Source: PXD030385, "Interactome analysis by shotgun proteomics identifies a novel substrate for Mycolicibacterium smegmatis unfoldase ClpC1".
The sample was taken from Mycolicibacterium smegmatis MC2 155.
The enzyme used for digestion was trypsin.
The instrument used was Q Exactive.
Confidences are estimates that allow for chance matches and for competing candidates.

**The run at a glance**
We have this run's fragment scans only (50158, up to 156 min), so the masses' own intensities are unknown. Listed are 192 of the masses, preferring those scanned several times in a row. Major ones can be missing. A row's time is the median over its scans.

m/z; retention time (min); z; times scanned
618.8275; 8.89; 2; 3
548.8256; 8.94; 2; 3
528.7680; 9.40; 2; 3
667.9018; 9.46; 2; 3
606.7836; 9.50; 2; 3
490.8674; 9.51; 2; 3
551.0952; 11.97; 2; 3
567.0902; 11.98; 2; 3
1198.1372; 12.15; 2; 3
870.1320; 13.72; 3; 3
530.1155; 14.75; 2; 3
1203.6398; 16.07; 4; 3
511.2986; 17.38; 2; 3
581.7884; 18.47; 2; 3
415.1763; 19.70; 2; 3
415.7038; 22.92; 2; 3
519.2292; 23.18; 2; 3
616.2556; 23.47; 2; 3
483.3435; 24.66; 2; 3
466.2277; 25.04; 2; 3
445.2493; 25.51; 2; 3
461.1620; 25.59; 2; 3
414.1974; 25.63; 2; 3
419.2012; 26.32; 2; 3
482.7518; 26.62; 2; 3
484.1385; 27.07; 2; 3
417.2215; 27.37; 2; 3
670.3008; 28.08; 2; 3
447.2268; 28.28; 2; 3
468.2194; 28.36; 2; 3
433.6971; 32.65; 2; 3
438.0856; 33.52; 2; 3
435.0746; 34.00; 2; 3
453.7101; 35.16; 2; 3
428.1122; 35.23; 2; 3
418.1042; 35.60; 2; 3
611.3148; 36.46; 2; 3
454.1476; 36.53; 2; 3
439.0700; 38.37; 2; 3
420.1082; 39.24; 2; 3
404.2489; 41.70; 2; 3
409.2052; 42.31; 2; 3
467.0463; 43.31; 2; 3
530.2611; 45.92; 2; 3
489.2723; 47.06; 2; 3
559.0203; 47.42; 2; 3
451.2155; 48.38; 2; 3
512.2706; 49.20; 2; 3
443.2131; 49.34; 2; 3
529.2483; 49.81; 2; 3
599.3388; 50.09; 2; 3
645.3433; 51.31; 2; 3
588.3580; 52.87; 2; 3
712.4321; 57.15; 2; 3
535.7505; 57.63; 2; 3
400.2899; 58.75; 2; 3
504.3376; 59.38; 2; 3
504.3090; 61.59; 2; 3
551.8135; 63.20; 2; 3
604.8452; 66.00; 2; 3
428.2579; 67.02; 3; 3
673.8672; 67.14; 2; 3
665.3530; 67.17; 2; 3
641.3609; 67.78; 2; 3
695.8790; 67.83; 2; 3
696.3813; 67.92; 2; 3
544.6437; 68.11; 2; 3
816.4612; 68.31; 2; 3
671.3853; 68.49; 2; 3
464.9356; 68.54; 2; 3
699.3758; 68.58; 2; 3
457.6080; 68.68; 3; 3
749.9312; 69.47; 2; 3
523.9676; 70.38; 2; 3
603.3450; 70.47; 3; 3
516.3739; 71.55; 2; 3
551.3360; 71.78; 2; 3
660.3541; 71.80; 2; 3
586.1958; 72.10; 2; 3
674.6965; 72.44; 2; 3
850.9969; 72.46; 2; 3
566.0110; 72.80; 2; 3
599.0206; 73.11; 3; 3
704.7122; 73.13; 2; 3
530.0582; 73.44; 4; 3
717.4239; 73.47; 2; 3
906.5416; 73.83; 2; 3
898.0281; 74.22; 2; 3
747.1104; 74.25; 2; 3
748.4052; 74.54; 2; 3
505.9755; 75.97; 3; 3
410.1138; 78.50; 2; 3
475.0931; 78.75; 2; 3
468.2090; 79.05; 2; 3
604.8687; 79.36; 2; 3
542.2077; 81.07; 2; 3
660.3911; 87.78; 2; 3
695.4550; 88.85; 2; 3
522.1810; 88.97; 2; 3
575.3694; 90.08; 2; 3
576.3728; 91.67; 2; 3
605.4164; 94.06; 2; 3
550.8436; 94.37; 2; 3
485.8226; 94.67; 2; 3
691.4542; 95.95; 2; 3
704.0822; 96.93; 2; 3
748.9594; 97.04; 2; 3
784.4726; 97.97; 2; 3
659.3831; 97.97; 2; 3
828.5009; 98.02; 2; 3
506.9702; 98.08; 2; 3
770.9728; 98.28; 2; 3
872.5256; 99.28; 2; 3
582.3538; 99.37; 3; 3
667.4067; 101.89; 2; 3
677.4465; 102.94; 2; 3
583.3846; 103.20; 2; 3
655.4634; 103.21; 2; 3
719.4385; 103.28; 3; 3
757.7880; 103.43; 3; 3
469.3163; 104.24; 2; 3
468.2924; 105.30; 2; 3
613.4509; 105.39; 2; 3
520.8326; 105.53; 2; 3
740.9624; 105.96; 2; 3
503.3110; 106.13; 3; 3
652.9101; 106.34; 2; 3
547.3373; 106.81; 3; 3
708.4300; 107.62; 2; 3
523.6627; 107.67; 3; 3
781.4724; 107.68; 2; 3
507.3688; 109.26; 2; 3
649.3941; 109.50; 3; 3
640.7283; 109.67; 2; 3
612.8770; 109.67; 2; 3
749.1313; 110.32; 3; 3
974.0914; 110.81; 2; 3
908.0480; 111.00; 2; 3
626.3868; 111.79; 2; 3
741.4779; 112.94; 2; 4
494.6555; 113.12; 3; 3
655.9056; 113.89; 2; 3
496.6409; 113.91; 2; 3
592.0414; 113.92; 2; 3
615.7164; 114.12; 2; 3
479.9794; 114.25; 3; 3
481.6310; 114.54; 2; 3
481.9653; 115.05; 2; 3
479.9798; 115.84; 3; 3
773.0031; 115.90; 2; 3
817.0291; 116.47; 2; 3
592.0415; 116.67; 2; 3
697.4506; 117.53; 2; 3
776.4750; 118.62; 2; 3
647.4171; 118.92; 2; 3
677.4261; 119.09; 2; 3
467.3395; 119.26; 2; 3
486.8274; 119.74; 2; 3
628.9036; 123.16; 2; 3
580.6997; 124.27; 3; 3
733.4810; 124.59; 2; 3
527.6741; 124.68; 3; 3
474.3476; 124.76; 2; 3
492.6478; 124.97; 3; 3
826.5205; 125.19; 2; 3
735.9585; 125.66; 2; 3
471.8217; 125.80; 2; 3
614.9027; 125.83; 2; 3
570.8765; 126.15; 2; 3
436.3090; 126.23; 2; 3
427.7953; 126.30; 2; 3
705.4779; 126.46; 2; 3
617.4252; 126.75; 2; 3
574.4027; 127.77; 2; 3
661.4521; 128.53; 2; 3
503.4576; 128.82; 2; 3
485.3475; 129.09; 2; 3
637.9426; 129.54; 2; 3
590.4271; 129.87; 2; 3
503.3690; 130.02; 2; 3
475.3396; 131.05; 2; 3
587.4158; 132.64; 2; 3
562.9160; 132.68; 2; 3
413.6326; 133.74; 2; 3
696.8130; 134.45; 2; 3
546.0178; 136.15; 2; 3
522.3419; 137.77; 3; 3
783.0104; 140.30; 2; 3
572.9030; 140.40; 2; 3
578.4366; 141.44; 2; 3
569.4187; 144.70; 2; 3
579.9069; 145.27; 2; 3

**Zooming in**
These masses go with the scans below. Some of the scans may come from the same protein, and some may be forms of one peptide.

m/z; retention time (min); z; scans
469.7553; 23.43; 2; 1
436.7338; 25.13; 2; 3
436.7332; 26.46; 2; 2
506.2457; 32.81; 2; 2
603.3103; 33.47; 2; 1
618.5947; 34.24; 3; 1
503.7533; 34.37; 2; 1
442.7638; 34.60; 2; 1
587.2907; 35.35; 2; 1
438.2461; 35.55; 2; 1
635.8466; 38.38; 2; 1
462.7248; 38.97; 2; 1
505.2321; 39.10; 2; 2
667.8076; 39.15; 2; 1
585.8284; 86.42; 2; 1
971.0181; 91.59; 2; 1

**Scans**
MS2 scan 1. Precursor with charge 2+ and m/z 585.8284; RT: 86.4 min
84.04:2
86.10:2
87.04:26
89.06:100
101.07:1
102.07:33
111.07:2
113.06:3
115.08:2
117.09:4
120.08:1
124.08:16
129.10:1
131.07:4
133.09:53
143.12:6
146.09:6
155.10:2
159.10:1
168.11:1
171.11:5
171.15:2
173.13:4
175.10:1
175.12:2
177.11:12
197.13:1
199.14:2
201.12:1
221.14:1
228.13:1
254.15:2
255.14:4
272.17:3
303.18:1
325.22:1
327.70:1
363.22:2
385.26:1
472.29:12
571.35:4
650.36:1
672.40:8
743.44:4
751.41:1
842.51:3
Ions assigned:
* 672.40 = y6
* 129.10 = y1-H2O
* 201.12 = y2-NH3
* 101.07 = a1
* 84.04 = immonium E-H2O
* 86.10 = immonium L/I
Match: QLQELLNNAK
Match confidence: uncertain, 60%
From: Transcription elongation factor GreA (greA, A0R2X1), if the peptide is right

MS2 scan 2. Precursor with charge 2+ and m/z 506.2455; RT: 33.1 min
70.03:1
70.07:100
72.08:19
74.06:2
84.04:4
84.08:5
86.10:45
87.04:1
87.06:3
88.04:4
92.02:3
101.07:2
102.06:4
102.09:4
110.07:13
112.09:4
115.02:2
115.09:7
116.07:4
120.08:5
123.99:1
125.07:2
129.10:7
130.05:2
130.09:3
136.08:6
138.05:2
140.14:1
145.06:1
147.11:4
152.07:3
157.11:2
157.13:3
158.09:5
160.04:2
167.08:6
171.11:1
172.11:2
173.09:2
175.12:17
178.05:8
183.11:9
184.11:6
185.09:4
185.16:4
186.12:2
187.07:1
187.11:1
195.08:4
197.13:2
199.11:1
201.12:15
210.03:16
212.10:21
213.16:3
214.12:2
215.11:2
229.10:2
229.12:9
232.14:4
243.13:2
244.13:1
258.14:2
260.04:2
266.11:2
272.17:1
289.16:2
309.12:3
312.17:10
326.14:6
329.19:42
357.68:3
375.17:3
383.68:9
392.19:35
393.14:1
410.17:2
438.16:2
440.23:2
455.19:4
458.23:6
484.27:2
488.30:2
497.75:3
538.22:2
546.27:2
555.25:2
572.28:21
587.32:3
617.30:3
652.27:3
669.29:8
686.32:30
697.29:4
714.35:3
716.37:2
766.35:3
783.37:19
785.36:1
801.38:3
Ions assigned:
* 175.12 = y1 +R
* 232.14 = y2 +G
* 329.19 = y3 +P
* 458.23 = y4 +E
* 572.28 = y5 +N
* 686.32 = y6 +N
* 783.37 = y7 +P
* 392.19 = y7++
* 229.12 = b2 +LD
* 157.11 = y1-H2O
* 158.09 = y1-NH3
* 215.11 = y2-NH3
* 312.17 = y3-NH3
* 440.23 = y4-H2O
* 555.25 = y5-NH3
* 669.29 = y6-NH3
* 766.35 = y7-NH3
* 383.68 = y7-NH3++
* 201.12 = a2
* 184.11 = internal-PN-CO
* 212.10 = internal-PN
* 229.10 = internal-NN
* 326.14 = internal-PNN
* 455.19 = internal-PNNE
* 70.07 = immonium P
* 84.04 = immonium E-H2O
* 86.10 = immonium L/I
* 87.06 = immonium N
* 88.04 = immonium D
* 102.06 = immonium E
* 112.09 = immonium R-NH3
Match: LDPNNEPGR
Match confidence: secure, 99%
From: Phospho-2-dehydro-3-deoxyheptonate aldolase AroG (aroG, A0R033)

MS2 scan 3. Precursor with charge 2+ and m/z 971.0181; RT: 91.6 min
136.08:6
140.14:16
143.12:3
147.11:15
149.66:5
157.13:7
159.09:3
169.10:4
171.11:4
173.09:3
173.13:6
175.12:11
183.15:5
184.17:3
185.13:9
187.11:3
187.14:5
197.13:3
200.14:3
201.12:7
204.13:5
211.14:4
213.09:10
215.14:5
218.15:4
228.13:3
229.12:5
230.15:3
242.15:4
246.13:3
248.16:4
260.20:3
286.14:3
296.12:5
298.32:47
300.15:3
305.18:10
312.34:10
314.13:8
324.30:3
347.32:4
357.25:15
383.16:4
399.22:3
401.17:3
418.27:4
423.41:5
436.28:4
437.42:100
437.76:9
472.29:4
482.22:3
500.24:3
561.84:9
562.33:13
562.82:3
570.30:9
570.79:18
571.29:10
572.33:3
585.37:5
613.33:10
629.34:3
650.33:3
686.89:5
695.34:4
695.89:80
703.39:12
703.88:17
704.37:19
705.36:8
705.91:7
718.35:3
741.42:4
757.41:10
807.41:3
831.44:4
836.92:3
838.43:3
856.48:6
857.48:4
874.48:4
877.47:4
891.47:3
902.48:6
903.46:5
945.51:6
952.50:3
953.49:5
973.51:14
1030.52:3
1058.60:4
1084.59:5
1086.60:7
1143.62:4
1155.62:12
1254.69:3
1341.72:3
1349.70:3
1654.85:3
Ions assigned:
* 147.11 = y1 +K
* 260.20 = y2 +I
* 357.25 = y3 +P
* 757.41 = y7
* 856.48 = y8 +V
* 1084.59 = y10 +DL
* 1155.62 = y11 +A
* 1254.69 = y12 +V
* 1341.72 = y13 +S
* 1654.85 = y16 +PDT
* 185.13 = b2 +LA
* 838.43 = b9-H2O
* 157.13 = a2
Match: LATPDTSVADLVGDIDPIK with an M+1 precursor
Match confidence: probable, 90%
From: Magnesium chelatase (MSMEG_5512, A0R3L1)

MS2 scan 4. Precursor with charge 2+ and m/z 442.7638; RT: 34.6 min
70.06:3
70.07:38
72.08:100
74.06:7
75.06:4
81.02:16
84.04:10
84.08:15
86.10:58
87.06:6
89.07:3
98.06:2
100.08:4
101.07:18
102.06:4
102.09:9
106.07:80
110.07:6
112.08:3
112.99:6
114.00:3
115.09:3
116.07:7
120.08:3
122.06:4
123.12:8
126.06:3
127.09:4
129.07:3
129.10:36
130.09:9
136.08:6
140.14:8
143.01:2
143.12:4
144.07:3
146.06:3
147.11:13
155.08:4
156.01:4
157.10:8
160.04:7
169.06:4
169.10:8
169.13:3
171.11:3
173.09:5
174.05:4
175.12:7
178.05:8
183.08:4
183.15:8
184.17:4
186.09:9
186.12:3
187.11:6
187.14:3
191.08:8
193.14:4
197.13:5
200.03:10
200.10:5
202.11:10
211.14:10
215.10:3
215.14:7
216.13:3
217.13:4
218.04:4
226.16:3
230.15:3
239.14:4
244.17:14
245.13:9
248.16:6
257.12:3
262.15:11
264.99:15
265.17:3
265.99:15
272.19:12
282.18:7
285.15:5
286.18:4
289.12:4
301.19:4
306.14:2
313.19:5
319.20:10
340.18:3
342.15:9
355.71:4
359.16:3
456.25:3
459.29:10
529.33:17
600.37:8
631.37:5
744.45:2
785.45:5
Ions assigned:
* 147.11 = y1 +K
* 248.16 = y2 +T
* 319.20 = y3 +A
* 529.33 = y5 +PL
* 265.17 = y5++
* 600.37 = y6 +A
* 785.45 = y8 +GQ
* 157.10 = b2 +VG
* 285.15 = b3 +Q
* 130.09 = y1-NH3
* 230.15 = y2-H2O
* 301.19 = y3-H2O
* 355.71 = y7-H2O++
* 129.10 = a2
* 257.12 = internal-GQA
* 282.18 = internal-APL
* 286.18 = internal-LAT
* 70.07 = immonium P
* 72.08 = immonium V
* 74.06 = immonium T
* 84.04 = immonium Q-NH3
* 84.08 = immonium K-NH3
* 86.10 = immonium L/I
* 101.07 = immonium Q
Match: VGQAPLATK
Match confidence: probable, 90%
From: aldehyde dehydrogenase (NAD(+)) (MSMEG_0309, A0QP86)

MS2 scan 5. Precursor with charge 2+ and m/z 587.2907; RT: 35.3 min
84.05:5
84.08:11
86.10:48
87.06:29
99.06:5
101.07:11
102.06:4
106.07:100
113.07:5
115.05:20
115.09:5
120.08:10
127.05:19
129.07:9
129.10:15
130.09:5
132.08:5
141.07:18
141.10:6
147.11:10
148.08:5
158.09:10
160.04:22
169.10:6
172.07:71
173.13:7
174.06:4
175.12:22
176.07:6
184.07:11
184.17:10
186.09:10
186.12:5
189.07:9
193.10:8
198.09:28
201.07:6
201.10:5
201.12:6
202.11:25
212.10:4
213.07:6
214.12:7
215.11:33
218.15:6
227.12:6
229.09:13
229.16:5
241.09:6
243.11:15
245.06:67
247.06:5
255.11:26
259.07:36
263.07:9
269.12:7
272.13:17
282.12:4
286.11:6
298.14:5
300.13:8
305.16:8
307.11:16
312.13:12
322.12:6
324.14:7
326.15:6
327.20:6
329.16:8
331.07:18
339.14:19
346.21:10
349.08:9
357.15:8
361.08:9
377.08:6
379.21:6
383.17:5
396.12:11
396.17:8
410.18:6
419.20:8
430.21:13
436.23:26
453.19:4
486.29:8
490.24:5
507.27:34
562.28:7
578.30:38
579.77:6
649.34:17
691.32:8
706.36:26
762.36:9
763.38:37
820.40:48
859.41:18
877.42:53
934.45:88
Ions assigned:
* 147.11 = y1 +K
* 218.15 = y2 +A
* 346.21 = y4 +GA
* 562.28 = y6 +TD
* 691.32 = y7 +E
* 762.36 = y8 +A
* 859.41 = y9 +P
* 430.21 = y9++
* 201.12 = b2 +LS
* 129.10 = y1-H2O
* 130.09 = y1-NH3
* 298.14 = b3-NH3
* 173.13 = a2
* 84.05 = immonium E-H2O
* 84.08 = immonium K-NH3
* 86.10 = immonium L/I
* 87.06 = immonium N
* 102.06 = immonium E
Match: LSNPAETDGAAK
Match confidence: probable, 90%
From: Phospho-2-dehydro-3-deoxyheptonate aldolase AroG (aroG, A0R033)

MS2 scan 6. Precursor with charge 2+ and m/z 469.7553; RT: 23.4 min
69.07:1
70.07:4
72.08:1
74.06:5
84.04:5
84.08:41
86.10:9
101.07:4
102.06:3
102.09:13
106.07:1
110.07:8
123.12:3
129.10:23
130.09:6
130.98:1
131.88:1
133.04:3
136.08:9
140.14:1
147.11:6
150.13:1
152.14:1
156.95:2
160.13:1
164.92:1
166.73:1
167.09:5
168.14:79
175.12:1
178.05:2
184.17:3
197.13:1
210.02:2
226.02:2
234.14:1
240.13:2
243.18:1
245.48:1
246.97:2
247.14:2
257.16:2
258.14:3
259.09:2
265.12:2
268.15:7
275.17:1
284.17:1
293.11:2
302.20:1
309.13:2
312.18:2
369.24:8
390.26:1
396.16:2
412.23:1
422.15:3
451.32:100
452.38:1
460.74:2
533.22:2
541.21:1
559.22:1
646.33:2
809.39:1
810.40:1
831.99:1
Ions assigned:
* 147.11 = y1 +K
* 275.17 = y2 +Q
* 646.33 = y5 +EEI
* 809.39 = y6 +Y
* 129.10 = y1-H2O
* 130.09 = y1-NH3
* 257.16 = y2-H2O
* 258.14 = y2-NH3
* 533.22 = b4-NH3
* 460.74 = precursor-NH3++
* 84.04 = immonium E-H2O
* 84.08 = immonium K-NH3
* 86.10 = immonium L/I
* 101.07 = immonium Q
* 102.06 = immonium E
* 136.08 = immonium Y
* 810.40 = y6 iso1
Match: KYEEIQK with an M+1 precursor
Match confidence: uncertain, 55%
From: Catalase-peroxidase 1 (katG1, A0R609), if the peptide is right

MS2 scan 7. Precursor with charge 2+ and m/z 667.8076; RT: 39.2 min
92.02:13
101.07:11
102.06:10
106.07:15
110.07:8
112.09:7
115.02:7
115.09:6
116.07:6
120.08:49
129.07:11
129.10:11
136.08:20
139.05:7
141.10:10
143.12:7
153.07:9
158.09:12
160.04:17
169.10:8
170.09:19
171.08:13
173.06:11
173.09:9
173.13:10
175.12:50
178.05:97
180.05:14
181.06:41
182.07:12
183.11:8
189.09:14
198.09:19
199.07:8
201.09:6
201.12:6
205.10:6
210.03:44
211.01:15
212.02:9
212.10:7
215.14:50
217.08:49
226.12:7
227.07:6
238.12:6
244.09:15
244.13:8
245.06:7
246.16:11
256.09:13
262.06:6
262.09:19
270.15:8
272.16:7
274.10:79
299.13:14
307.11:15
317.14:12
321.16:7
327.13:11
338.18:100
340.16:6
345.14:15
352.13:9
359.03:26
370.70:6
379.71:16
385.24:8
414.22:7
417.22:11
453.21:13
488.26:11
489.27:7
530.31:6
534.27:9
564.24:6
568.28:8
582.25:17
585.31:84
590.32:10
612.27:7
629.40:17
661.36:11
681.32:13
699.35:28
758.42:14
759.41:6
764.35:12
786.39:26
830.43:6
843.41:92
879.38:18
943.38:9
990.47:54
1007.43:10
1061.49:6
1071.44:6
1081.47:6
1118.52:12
Ions assigned:
* 175.12 = y1 +R
* 246.16 = y2 +A
* 417.22 = y4 +GN
* 488.26 = y5 +A
* 585.31 = y6 +P
* 699.35 = y7 +N
* 786.39 = y8 +S
* 843.41 = y9 +G
* 990.47 = y10 +F
* 1118.52 = y12 +GA
* 217.08 = b2 +TD
* 274.10 = b3 +G
* 345.14 = b4 +A
* 158.09 = y1-NH3
* 568.28 = y6-NH3
* 199.07 = b2-H2O
* 256.09 = b3-H2O
* 327.13 = b4-H2O
* 1071.44 = b12-H2O
* 189.09 = a2
* 317.14 = a4
* 226.12 = internal-PAG
* 244.09 = internal-DGA
* 299.13 = internal-SNP
* 340.16 = internal-NPAG
* 112.09 = immonium R-NH3
* 120.08 = immonium F
Match: TDGAFGSNPAGNAR
Match confidence: secure, 99%
From: Succinic semialdehyde dehydrogenase (MSMEG_0582, A0QQ05)

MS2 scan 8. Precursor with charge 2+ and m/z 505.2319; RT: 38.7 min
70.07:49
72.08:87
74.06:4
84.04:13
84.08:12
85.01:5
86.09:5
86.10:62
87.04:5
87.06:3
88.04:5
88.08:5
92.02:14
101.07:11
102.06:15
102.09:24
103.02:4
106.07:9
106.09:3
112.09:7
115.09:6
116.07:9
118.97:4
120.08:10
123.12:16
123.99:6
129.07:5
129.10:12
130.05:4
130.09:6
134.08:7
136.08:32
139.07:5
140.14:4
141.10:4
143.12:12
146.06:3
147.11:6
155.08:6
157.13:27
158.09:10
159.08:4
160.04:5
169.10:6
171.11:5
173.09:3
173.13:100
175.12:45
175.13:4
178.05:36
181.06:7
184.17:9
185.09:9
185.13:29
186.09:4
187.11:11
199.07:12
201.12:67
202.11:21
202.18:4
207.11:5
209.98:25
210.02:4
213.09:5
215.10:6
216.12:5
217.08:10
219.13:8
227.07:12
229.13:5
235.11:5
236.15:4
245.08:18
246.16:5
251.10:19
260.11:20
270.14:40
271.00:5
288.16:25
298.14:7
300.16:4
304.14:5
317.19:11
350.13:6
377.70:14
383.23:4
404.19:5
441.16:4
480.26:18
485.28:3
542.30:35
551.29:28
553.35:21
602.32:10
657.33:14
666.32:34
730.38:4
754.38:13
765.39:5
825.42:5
Ions assigned:
* 175.12 = y1 +R
* 246.16 = y2 +A
* 317.19 = y3 +A
* 480.26 = y4 +Y
* 551.29 = y5 +A
* 666.32 = y6 +D
* 765.39 = y7 +V
* 245.08 = b2 +ED
* 158.09 = y1-NH3
* 229.13 = y2-NH3
* 300.16 = y3-NH3
* 227.07 = b2-H2O
* 441.16 = b4-H2O
* 102.06 = a1
* 217.08 = a2
* 350.13 = internal-DAY
* 72.08 = immonium V
* 84.04 = immonium E-H2O
* 88.04 = immonium D
* 112.09 = immonium R-NH3
* 136.08 = immonium Y
Match: EDVDAYAAR
Match confidence: secure, 99%
From: Acetyl-CoA acetyltransferase (MSMEG_5721, A0R466)

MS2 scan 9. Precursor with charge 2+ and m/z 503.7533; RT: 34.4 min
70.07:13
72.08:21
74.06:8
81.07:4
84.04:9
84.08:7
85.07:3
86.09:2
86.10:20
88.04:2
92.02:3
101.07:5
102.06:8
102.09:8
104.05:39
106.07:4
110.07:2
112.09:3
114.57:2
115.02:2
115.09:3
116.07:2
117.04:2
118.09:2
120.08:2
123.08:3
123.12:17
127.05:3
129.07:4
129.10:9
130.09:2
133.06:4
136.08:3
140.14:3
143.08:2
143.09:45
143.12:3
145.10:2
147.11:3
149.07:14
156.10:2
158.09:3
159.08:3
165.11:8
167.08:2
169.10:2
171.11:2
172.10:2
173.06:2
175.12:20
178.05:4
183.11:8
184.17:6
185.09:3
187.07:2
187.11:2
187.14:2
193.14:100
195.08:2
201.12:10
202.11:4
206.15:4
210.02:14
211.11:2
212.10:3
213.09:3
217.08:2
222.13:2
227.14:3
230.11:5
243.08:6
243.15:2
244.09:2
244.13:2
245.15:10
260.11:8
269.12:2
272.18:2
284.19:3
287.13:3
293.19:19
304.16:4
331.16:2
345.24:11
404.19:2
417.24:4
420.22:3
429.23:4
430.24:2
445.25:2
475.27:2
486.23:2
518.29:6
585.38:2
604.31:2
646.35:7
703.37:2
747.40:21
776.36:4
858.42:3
Ions assigned:
* 175.12 = y1 +R
* 304.16 = y2 +E
* 417.24 = y3 +I
* 518.29 = y4 +T
* 646.35 = y5 +Q
* 747.40 = y6 +T
* 260.11 = b2 +MQ
* 158.09 = y1-NH3
* 287.13 = y2-NH3
* 858.42 = y7-NH3
* 429.23 = y7-H2O++
* 243.08 = b2-NH3
* 331.16 = internal-TQT
* 74.06 = immonium T
* 84.04 = immonium E-H2O
* 86.10 = immonium L/I
* 101.07 = immonium Q
* 102.06 = immonium E
* 104.05 = immonium M
* 112.09 = immonium R-NH3
Match: MQTQTIER
Match confidence: secure, 99%
From: DUF3039 domain-containing protein (MSMEI_2686, I7G9C9)

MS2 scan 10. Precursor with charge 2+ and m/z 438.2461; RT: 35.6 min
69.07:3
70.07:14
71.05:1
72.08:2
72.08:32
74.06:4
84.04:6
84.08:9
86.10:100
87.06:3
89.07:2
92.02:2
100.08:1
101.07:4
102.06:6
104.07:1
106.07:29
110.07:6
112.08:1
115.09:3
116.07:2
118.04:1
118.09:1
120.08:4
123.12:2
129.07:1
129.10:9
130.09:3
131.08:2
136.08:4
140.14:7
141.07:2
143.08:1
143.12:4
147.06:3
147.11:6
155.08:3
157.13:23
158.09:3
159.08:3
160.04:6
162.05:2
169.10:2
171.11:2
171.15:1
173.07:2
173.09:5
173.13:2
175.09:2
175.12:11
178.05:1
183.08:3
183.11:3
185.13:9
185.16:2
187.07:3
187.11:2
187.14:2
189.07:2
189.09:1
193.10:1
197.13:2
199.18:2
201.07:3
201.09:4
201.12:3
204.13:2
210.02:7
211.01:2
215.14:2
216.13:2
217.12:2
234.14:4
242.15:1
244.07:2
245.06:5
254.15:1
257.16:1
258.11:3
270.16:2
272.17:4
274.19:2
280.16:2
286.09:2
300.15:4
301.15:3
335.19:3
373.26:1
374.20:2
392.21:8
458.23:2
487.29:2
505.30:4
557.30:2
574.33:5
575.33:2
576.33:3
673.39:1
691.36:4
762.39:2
Ions assigned:
* 147.11 = y1 +K
* 234.14 = y2 +S
* 335.19 = y3 +T
* 392.21 = y4 +G
* 505.30 = y5 +I
* 576.33 = y6 +A
* 691.36 = y7 +D
* 762.39 = y8 +A
* 185.13 = b2 +LA
* 300.15 = b3 +D
* 129.10 = y1-H2O
* 130.09 = y1-NH3
* 216.13 = y2-H2O
* 217.12 = y2-NH3
* 374.20 = y4-H2O
* 487.29 = y5-H2O
* 157.13 = a2
* 242.15 = internal-AIG
* 258.11 = internal-ADA
* 74.06 = immonium T
* 84.08 = immonium K-NH3
* 86.10 = immonium L/I
Match: LADAIGTSK
Match confidence: secure, 99%
From: Probable enoyl-CoA hydratase EchA17 (echA17, I7FF54)

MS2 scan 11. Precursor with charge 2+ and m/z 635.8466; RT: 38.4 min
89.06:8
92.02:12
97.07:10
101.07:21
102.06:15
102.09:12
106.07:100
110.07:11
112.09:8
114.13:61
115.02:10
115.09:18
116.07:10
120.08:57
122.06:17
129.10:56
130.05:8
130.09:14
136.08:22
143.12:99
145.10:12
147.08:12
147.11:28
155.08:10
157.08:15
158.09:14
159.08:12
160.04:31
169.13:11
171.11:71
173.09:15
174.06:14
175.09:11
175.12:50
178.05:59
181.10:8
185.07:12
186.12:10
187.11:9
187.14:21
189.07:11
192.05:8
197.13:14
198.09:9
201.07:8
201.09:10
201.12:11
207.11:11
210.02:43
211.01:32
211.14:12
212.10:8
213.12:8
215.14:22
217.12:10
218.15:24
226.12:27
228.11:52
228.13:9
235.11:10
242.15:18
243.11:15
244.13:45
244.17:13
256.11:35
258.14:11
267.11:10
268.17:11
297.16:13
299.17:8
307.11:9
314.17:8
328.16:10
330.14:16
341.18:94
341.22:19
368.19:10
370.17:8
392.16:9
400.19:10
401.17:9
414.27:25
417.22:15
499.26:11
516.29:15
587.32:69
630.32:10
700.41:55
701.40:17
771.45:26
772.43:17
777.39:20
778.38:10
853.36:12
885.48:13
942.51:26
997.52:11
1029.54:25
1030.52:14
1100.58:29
Ions assigned:
* 175.12 = y1 +R
* 417.22 = y3 +QN
* 516.29 = y4 +V
* 587.32 = y5 +A
* 700.41 = y6 +I
* 771.45 = y7 +A
* 942.51 = y9 +GN
* 1029.54 = y10 +S
* 1100.58 = y11 +A
* 171.11 = b2 +AV
* 242.15 = b3 +A
* 158.09 = y1-NH3
* 400.19 = y3-NH3
* 499.26 = y4-NH3
* 368.19 = b5-H2O
* 143.12 = a2
* 243.11 = internal-GNA
* 258.14 = internal-VAS
* 299.17 = internal-NAI
* 330.14 = internal-ASGN
* 101.07 = immonium Q
* 112.09 = immonium R-NH3
Match: AVASGNAIAVQNR
Match confidence: secure, 99%
From: ATPase (MSMEG_3596, A0QYB1)

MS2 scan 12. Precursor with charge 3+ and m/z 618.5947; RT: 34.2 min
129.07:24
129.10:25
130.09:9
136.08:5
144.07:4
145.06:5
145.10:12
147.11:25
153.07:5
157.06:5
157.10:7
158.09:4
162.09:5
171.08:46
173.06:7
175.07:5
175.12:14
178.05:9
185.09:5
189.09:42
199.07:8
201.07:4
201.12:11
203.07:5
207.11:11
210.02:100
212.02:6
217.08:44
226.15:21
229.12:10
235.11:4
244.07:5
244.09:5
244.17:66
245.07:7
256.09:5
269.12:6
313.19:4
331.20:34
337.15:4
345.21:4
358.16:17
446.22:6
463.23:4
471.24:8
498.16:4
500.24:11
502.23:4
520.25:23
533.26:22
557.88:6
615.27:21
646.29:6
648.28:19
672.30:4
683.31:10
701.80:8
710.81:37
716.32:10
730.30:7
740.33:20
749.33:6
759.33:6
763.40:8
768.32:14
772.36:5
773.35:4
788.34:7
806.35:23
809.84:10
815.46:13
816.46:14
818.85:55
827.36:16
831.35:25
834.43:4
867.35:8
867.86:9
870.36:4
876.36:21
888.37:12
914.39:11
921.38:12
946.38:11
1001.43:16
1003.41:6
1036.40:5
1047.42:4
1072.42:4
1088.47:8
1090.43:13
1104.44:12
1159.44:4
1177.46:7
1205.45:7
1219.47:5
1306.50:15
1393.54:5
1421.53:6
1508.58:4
Ions assigned:
* 147.11 = y1 +K
* 244.17 = y2 +P
* 331.20 = y3 +S
* 446.22 = y4 +D
* 533.26 = y5 +S
* 648.28 = y6 +D
* 749.33 = y7 +T
* 806.35 = y8 +G
* 921.38 = y9 +D
* 1036.40 = y10 +D
* 646.29 = y12++ +RV
* 710.81 = y13++ +E
* 768.32 = y14++ +D
* 818.85 = y15++ +T
* 876.36 = y16++ +D
* 217.08 = b2 +TD
* 1047.42 = b9
* 1104.44 = b10 +G
* 129.10 = y1-H2O
* 130.09 = y1-NH3
* 226.15 = y2-H2O
* 313.19 = y3-H2O
* 157.10 = y3-H2O++
* 788.34 = y8-H2O
* 701.80 = y13-H2O++
* 809.84 = y15-H2O++
* 867.35 = y16-H2O++
* 199.07 = b2-H2O
* 189.09 = a2
* 145.06 = internal-DG-CO
* 173.06 = internal-DG
* 175.07 = internal-DS-CO
* 185.09 = internal-SP
* 203.07 = internal-DS
* 245.07 = internal-DE
* 500.24 = internal-DERV
* 867.86 = y16-H2O++ iso1
Match: TDTDERVDDGTDSDSPK with an M+1 precursor
Match confidence: secure, 99%
From: DUF3039 domain-containing protein (MSMEI_2686, I7G9C9)

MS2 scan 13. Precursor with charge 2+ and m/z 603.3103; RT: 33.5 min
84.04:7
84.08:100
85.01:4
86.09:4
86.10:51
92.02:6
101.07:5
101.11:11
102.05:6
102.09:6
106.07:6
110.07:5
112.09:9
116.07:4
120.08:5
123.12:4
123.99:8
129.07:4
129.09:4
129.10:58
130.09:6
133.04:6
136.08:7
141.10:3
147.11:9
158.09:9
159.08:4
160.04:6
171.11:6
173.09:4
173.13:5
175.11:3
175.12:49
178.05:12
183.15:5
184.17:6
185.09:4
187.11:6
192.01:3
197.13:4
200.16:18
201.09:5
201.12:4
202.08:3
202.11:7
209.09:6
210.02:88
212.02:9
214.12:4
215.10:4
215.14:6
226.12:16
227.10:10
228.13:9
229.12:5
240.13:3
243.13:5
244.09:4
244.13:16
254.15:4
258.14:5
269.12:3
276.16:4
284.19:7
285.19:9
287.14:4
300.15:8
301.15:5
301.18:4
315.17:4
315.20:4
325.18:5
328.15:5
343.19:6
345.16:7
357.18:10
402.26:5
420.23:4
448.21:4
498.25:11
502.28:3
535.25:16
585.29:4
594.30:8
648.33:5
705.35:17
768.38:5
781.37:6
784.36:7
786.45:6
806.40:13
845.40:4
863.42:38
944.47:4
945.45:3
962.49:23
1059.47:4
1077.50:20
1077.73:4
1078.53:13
Ions assigned:
* 175.12 = y1 +R
* 448.21 = y4 +ASD
* 535.25 = y5 +S
* 648.33 = y6 +I
* 705.35 = y7 +G
* 806.40 = y8 +T
* 863.42 = y9 +G
* 962.49 = y10 +V
* 244.13 = b2 +KD
* 343.19 = b3 +V
* 158.09 = y1-NH3
* 845.40 = y9-H2O
* 944.47 = y10-H2O
* 945.45 = y10-NH3
* 226.12 = b2-H2O
* 227.10 = b2-NH3
* 325.18 = b3-H2O
* 101.11 = a1
* 315.20 = a3
* 594.30 = precursor-H2O++
* 240.13 = internal-VGT-H2O
* 258.14 = internal-VGT
* 315.17 = internal-VGTG
* 84.08 = immonium K-NH3
* 86.10 = immonium L/I
* 112.09 = immonium R-NH3
Match: KDVGTGISASDR
Match confidence: secure, 99%
From: Riboflavin biosynthesis protein RibBA (ribAB, I7GAE8)

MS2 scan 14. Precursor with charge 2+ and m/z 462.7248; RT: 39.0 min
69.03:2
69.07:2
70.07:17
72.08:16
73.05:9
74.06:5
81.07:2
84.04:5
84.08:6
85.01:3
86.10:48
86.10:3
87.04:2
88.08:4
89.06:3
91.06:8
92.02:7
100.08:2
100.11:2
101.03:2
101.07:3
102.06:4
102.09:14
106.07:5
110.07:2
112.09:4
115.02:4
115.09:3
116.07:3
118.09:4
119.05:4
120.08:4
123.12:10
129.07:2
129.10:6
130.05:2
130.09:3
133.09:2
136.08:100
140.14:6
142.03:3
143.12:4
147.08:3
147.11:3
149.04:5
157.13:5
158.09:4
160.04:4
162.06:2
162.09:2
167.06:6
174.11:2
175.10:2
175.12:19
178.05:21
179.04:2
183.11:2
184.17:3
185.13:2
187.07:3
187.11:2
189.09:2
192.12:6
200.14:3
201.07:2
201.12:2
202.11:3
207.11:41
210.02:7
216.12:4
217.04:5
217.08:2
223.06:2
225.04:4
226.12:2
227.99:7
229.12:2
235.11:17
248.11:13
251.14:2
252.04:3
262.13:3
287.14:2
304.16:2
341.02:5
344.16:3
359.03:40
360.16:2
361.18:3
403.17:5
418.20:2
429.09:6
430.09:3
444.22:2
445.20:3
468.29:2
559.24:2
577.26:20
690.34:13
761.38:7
Ions assigned:
* 175.12 = y1 +R
* 304.16 = y2 +E
* 361.18 = y3 +G
* 577.26 = y5 +DT
* 690.34 = y6 +I
* 761.38 = y7 +A
* 235.11 = b2 +YA
* 158.09 = y1-NH3
* 287.14 = y2-NH3
* 344.16 = y3-NH3
* 444.22 = y4-H2O
* 559.24 = y5-H2O
* 207.11 = a2
* 157.13 = internal-AI-CO
* 185.13 = internal-AI
* 187.07 = internal-GE
* 189.09 = internal-DT-CO
* 201.12 = internal-ID-CO
* 217.08 = internal-DT
* 229.12 = internal-ID
* 74.06 = immonium T
* 84.04 = immonium E-H2O
* 86.10 = immonium L/I
* 102.06 = immonium E
* 112.09 = immonium R-NH3
* 136.08 = immonium Y
Match: YAIDTGER
Match confidence: secure, 98%
From: Orotate phosphoribosyltransferase (pyrE, I7GB03)

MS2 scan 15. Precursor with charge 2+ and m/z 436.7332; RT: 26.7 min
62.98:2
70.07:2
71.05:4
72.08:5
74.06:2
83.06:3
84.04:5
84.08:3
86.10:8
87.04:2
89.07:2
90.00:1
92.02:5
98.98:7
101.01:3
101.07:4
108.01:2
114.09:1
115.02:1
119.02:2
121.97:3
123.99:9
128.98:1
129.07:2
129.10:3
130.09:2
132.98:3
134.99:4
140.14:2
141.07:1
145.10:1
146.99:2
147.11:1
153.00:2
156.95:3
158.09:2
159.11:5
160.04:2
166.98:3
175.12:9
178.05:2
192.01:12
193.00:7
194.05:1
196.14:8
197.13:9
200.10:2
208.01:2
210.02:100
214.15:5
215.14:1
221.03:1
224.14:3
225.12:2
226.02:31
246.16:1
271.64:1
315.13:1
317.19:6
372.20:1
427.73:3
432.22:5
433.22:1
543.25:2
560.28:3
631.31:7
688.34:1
Ions assigned:
* 175.12 = y1 +R
* 246.16 = y2 +A
* 317.19 = y3 +A
* 432.22 = y4 +D
* 560.28 = y5 +Q
* 631.31 = y6 +A
* 158.09 = y1-NH3
* 543.25 = y5-NH3
* 271.64 = y5-H2O++
* 224.14 = b2-H2O
* 225.12 = b2-NH3
* 101.07 = a1
* 214.15 = a2
* 427.73 = precursor-H2O++
* 84.04 = immonium Q-NH3
* 86.10 = immonium L/I
Match: QLAQDAAR
Match confidence: secure, 99%
From: Pyruvate kinase (pyk, I7GAS3)

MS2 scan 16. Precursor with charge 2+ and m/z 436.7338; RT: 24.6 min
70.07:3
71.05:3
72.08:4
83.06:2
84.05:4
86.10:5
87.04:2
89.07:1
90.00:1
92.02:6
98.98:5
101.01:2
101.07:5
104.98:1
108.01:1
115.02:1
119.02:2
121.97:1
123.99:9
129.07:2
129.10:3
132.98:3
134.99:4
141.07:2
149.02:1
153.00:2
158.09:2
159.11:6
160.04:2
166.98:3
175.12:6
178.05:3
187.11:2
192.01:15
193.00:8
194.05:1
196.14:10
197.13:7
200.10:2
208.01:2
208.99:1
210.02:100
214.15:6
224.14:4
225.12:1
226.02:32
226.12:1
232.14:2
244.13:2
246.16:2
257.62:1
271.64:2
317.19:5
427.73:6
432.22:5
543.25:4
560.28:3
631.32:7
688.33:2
The same precursor as scan 15, but 2 min earlier. Shared peaks include that scan's y1, y2, y3, y4, y5 and y6.
Ions assigned:
* 175.12 = y1 +R
* 246.16 = y2 +A
* 317.19 = y3 +A
* 432.22 = y4 +D
* 560.28 = y5 +Q
* 631.32 = y6 +A
* 158.09 = y1-NH3
* 543.25 = y5-NH3
* 271.64 = y5-H2O++
* 224.14 = b2-H2O
* 225.12 = b2-NH3
* 101.07 = a1
* 214.15 = a2
* 427.73 = precursor-H2O++
* 84.05 = immonium Q-NH3
* 86.10 = immonium L/I
Match: QLAQDAAR
Match confidence: secure, 99%
From: Pyruvate kinase (pyk, I7GAS3)

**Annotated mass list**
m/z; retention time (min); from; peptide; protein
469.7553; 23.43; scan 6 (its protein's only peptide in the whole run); KYEEIQK with an M+1 precursor (uncertain); katG1, if the peptide is right (rests on one peptide)
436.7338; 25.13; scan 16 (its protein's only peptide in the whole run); QLAQDAAR; pyk (rests on one peptide)
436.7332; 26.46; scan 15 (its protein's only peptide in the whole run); QLAQDAAR; pyk (rests on one peptide)
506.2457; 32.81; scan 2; LDPNNEPGR; aroG
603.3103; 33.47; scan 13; KDVGTGISASDR; ribAB
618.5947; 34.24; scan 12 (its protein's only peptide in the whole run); TDTDERVDDGTDSDSPK with an M+1 precursor; DUF3039 domain-containing protein (I7G9C9) (rests on one peptide)
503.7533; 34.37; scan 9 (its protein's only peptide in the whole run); MQTQTIER; DUF3039 domain-containing protein (I7G9C9) (rests on one peptide)
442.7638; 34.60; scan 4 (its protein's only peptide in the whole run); VGQAPLATK; aldehyde dehydrogenase (NAD(+)) (A0QP86) (rests on one peptide)
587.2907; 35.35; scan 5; LSNPAETDGAAK; aroG
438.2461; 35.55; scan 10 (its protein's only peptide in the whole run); LADAIGTSK; echA17 (rests on one peptide)
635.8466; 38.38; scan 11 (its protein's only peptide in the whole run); AVASGNAIAVQNR; ATPase (A0QYB1) (rests on one peptide)
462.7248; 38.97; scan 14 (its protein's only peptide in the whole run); YAIDTGER; pyrE (rests on one peptide)
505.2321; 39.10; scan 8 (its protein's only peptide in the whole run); EDVDAYAAR; Acetyl-CoA acetyltransferase (A0R466) (rests on one peptide)
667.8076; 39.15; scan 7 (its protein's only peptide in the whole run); TDGAFGSNPAGNAR; Succinic semialdehyde dehydrogenase (A0QQ05) (rests on one peptide)
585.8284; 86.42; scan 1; QLQELLNNAK (uncertain); greA, if the peptide is right
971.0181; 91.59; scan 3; LATPDTSVADLVGDIDPIK with an M+1 precursor; Magnesium chelatase (A0R3L1)

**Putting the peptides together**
- Scans 2 and 5: 2 peptides of Phospho-2-dehydro-3-deoxyheptonate aldolase AroG (aroG, A0R033). These scans cover residues 261-272 and 325-333 of its 464 residues.
- Scans 9 and 12: 2 peptides of DUF3039 domain-containing protein (MSMEI_2686, I7G9C9). These scans cover residues 3-27 of its 80 residues.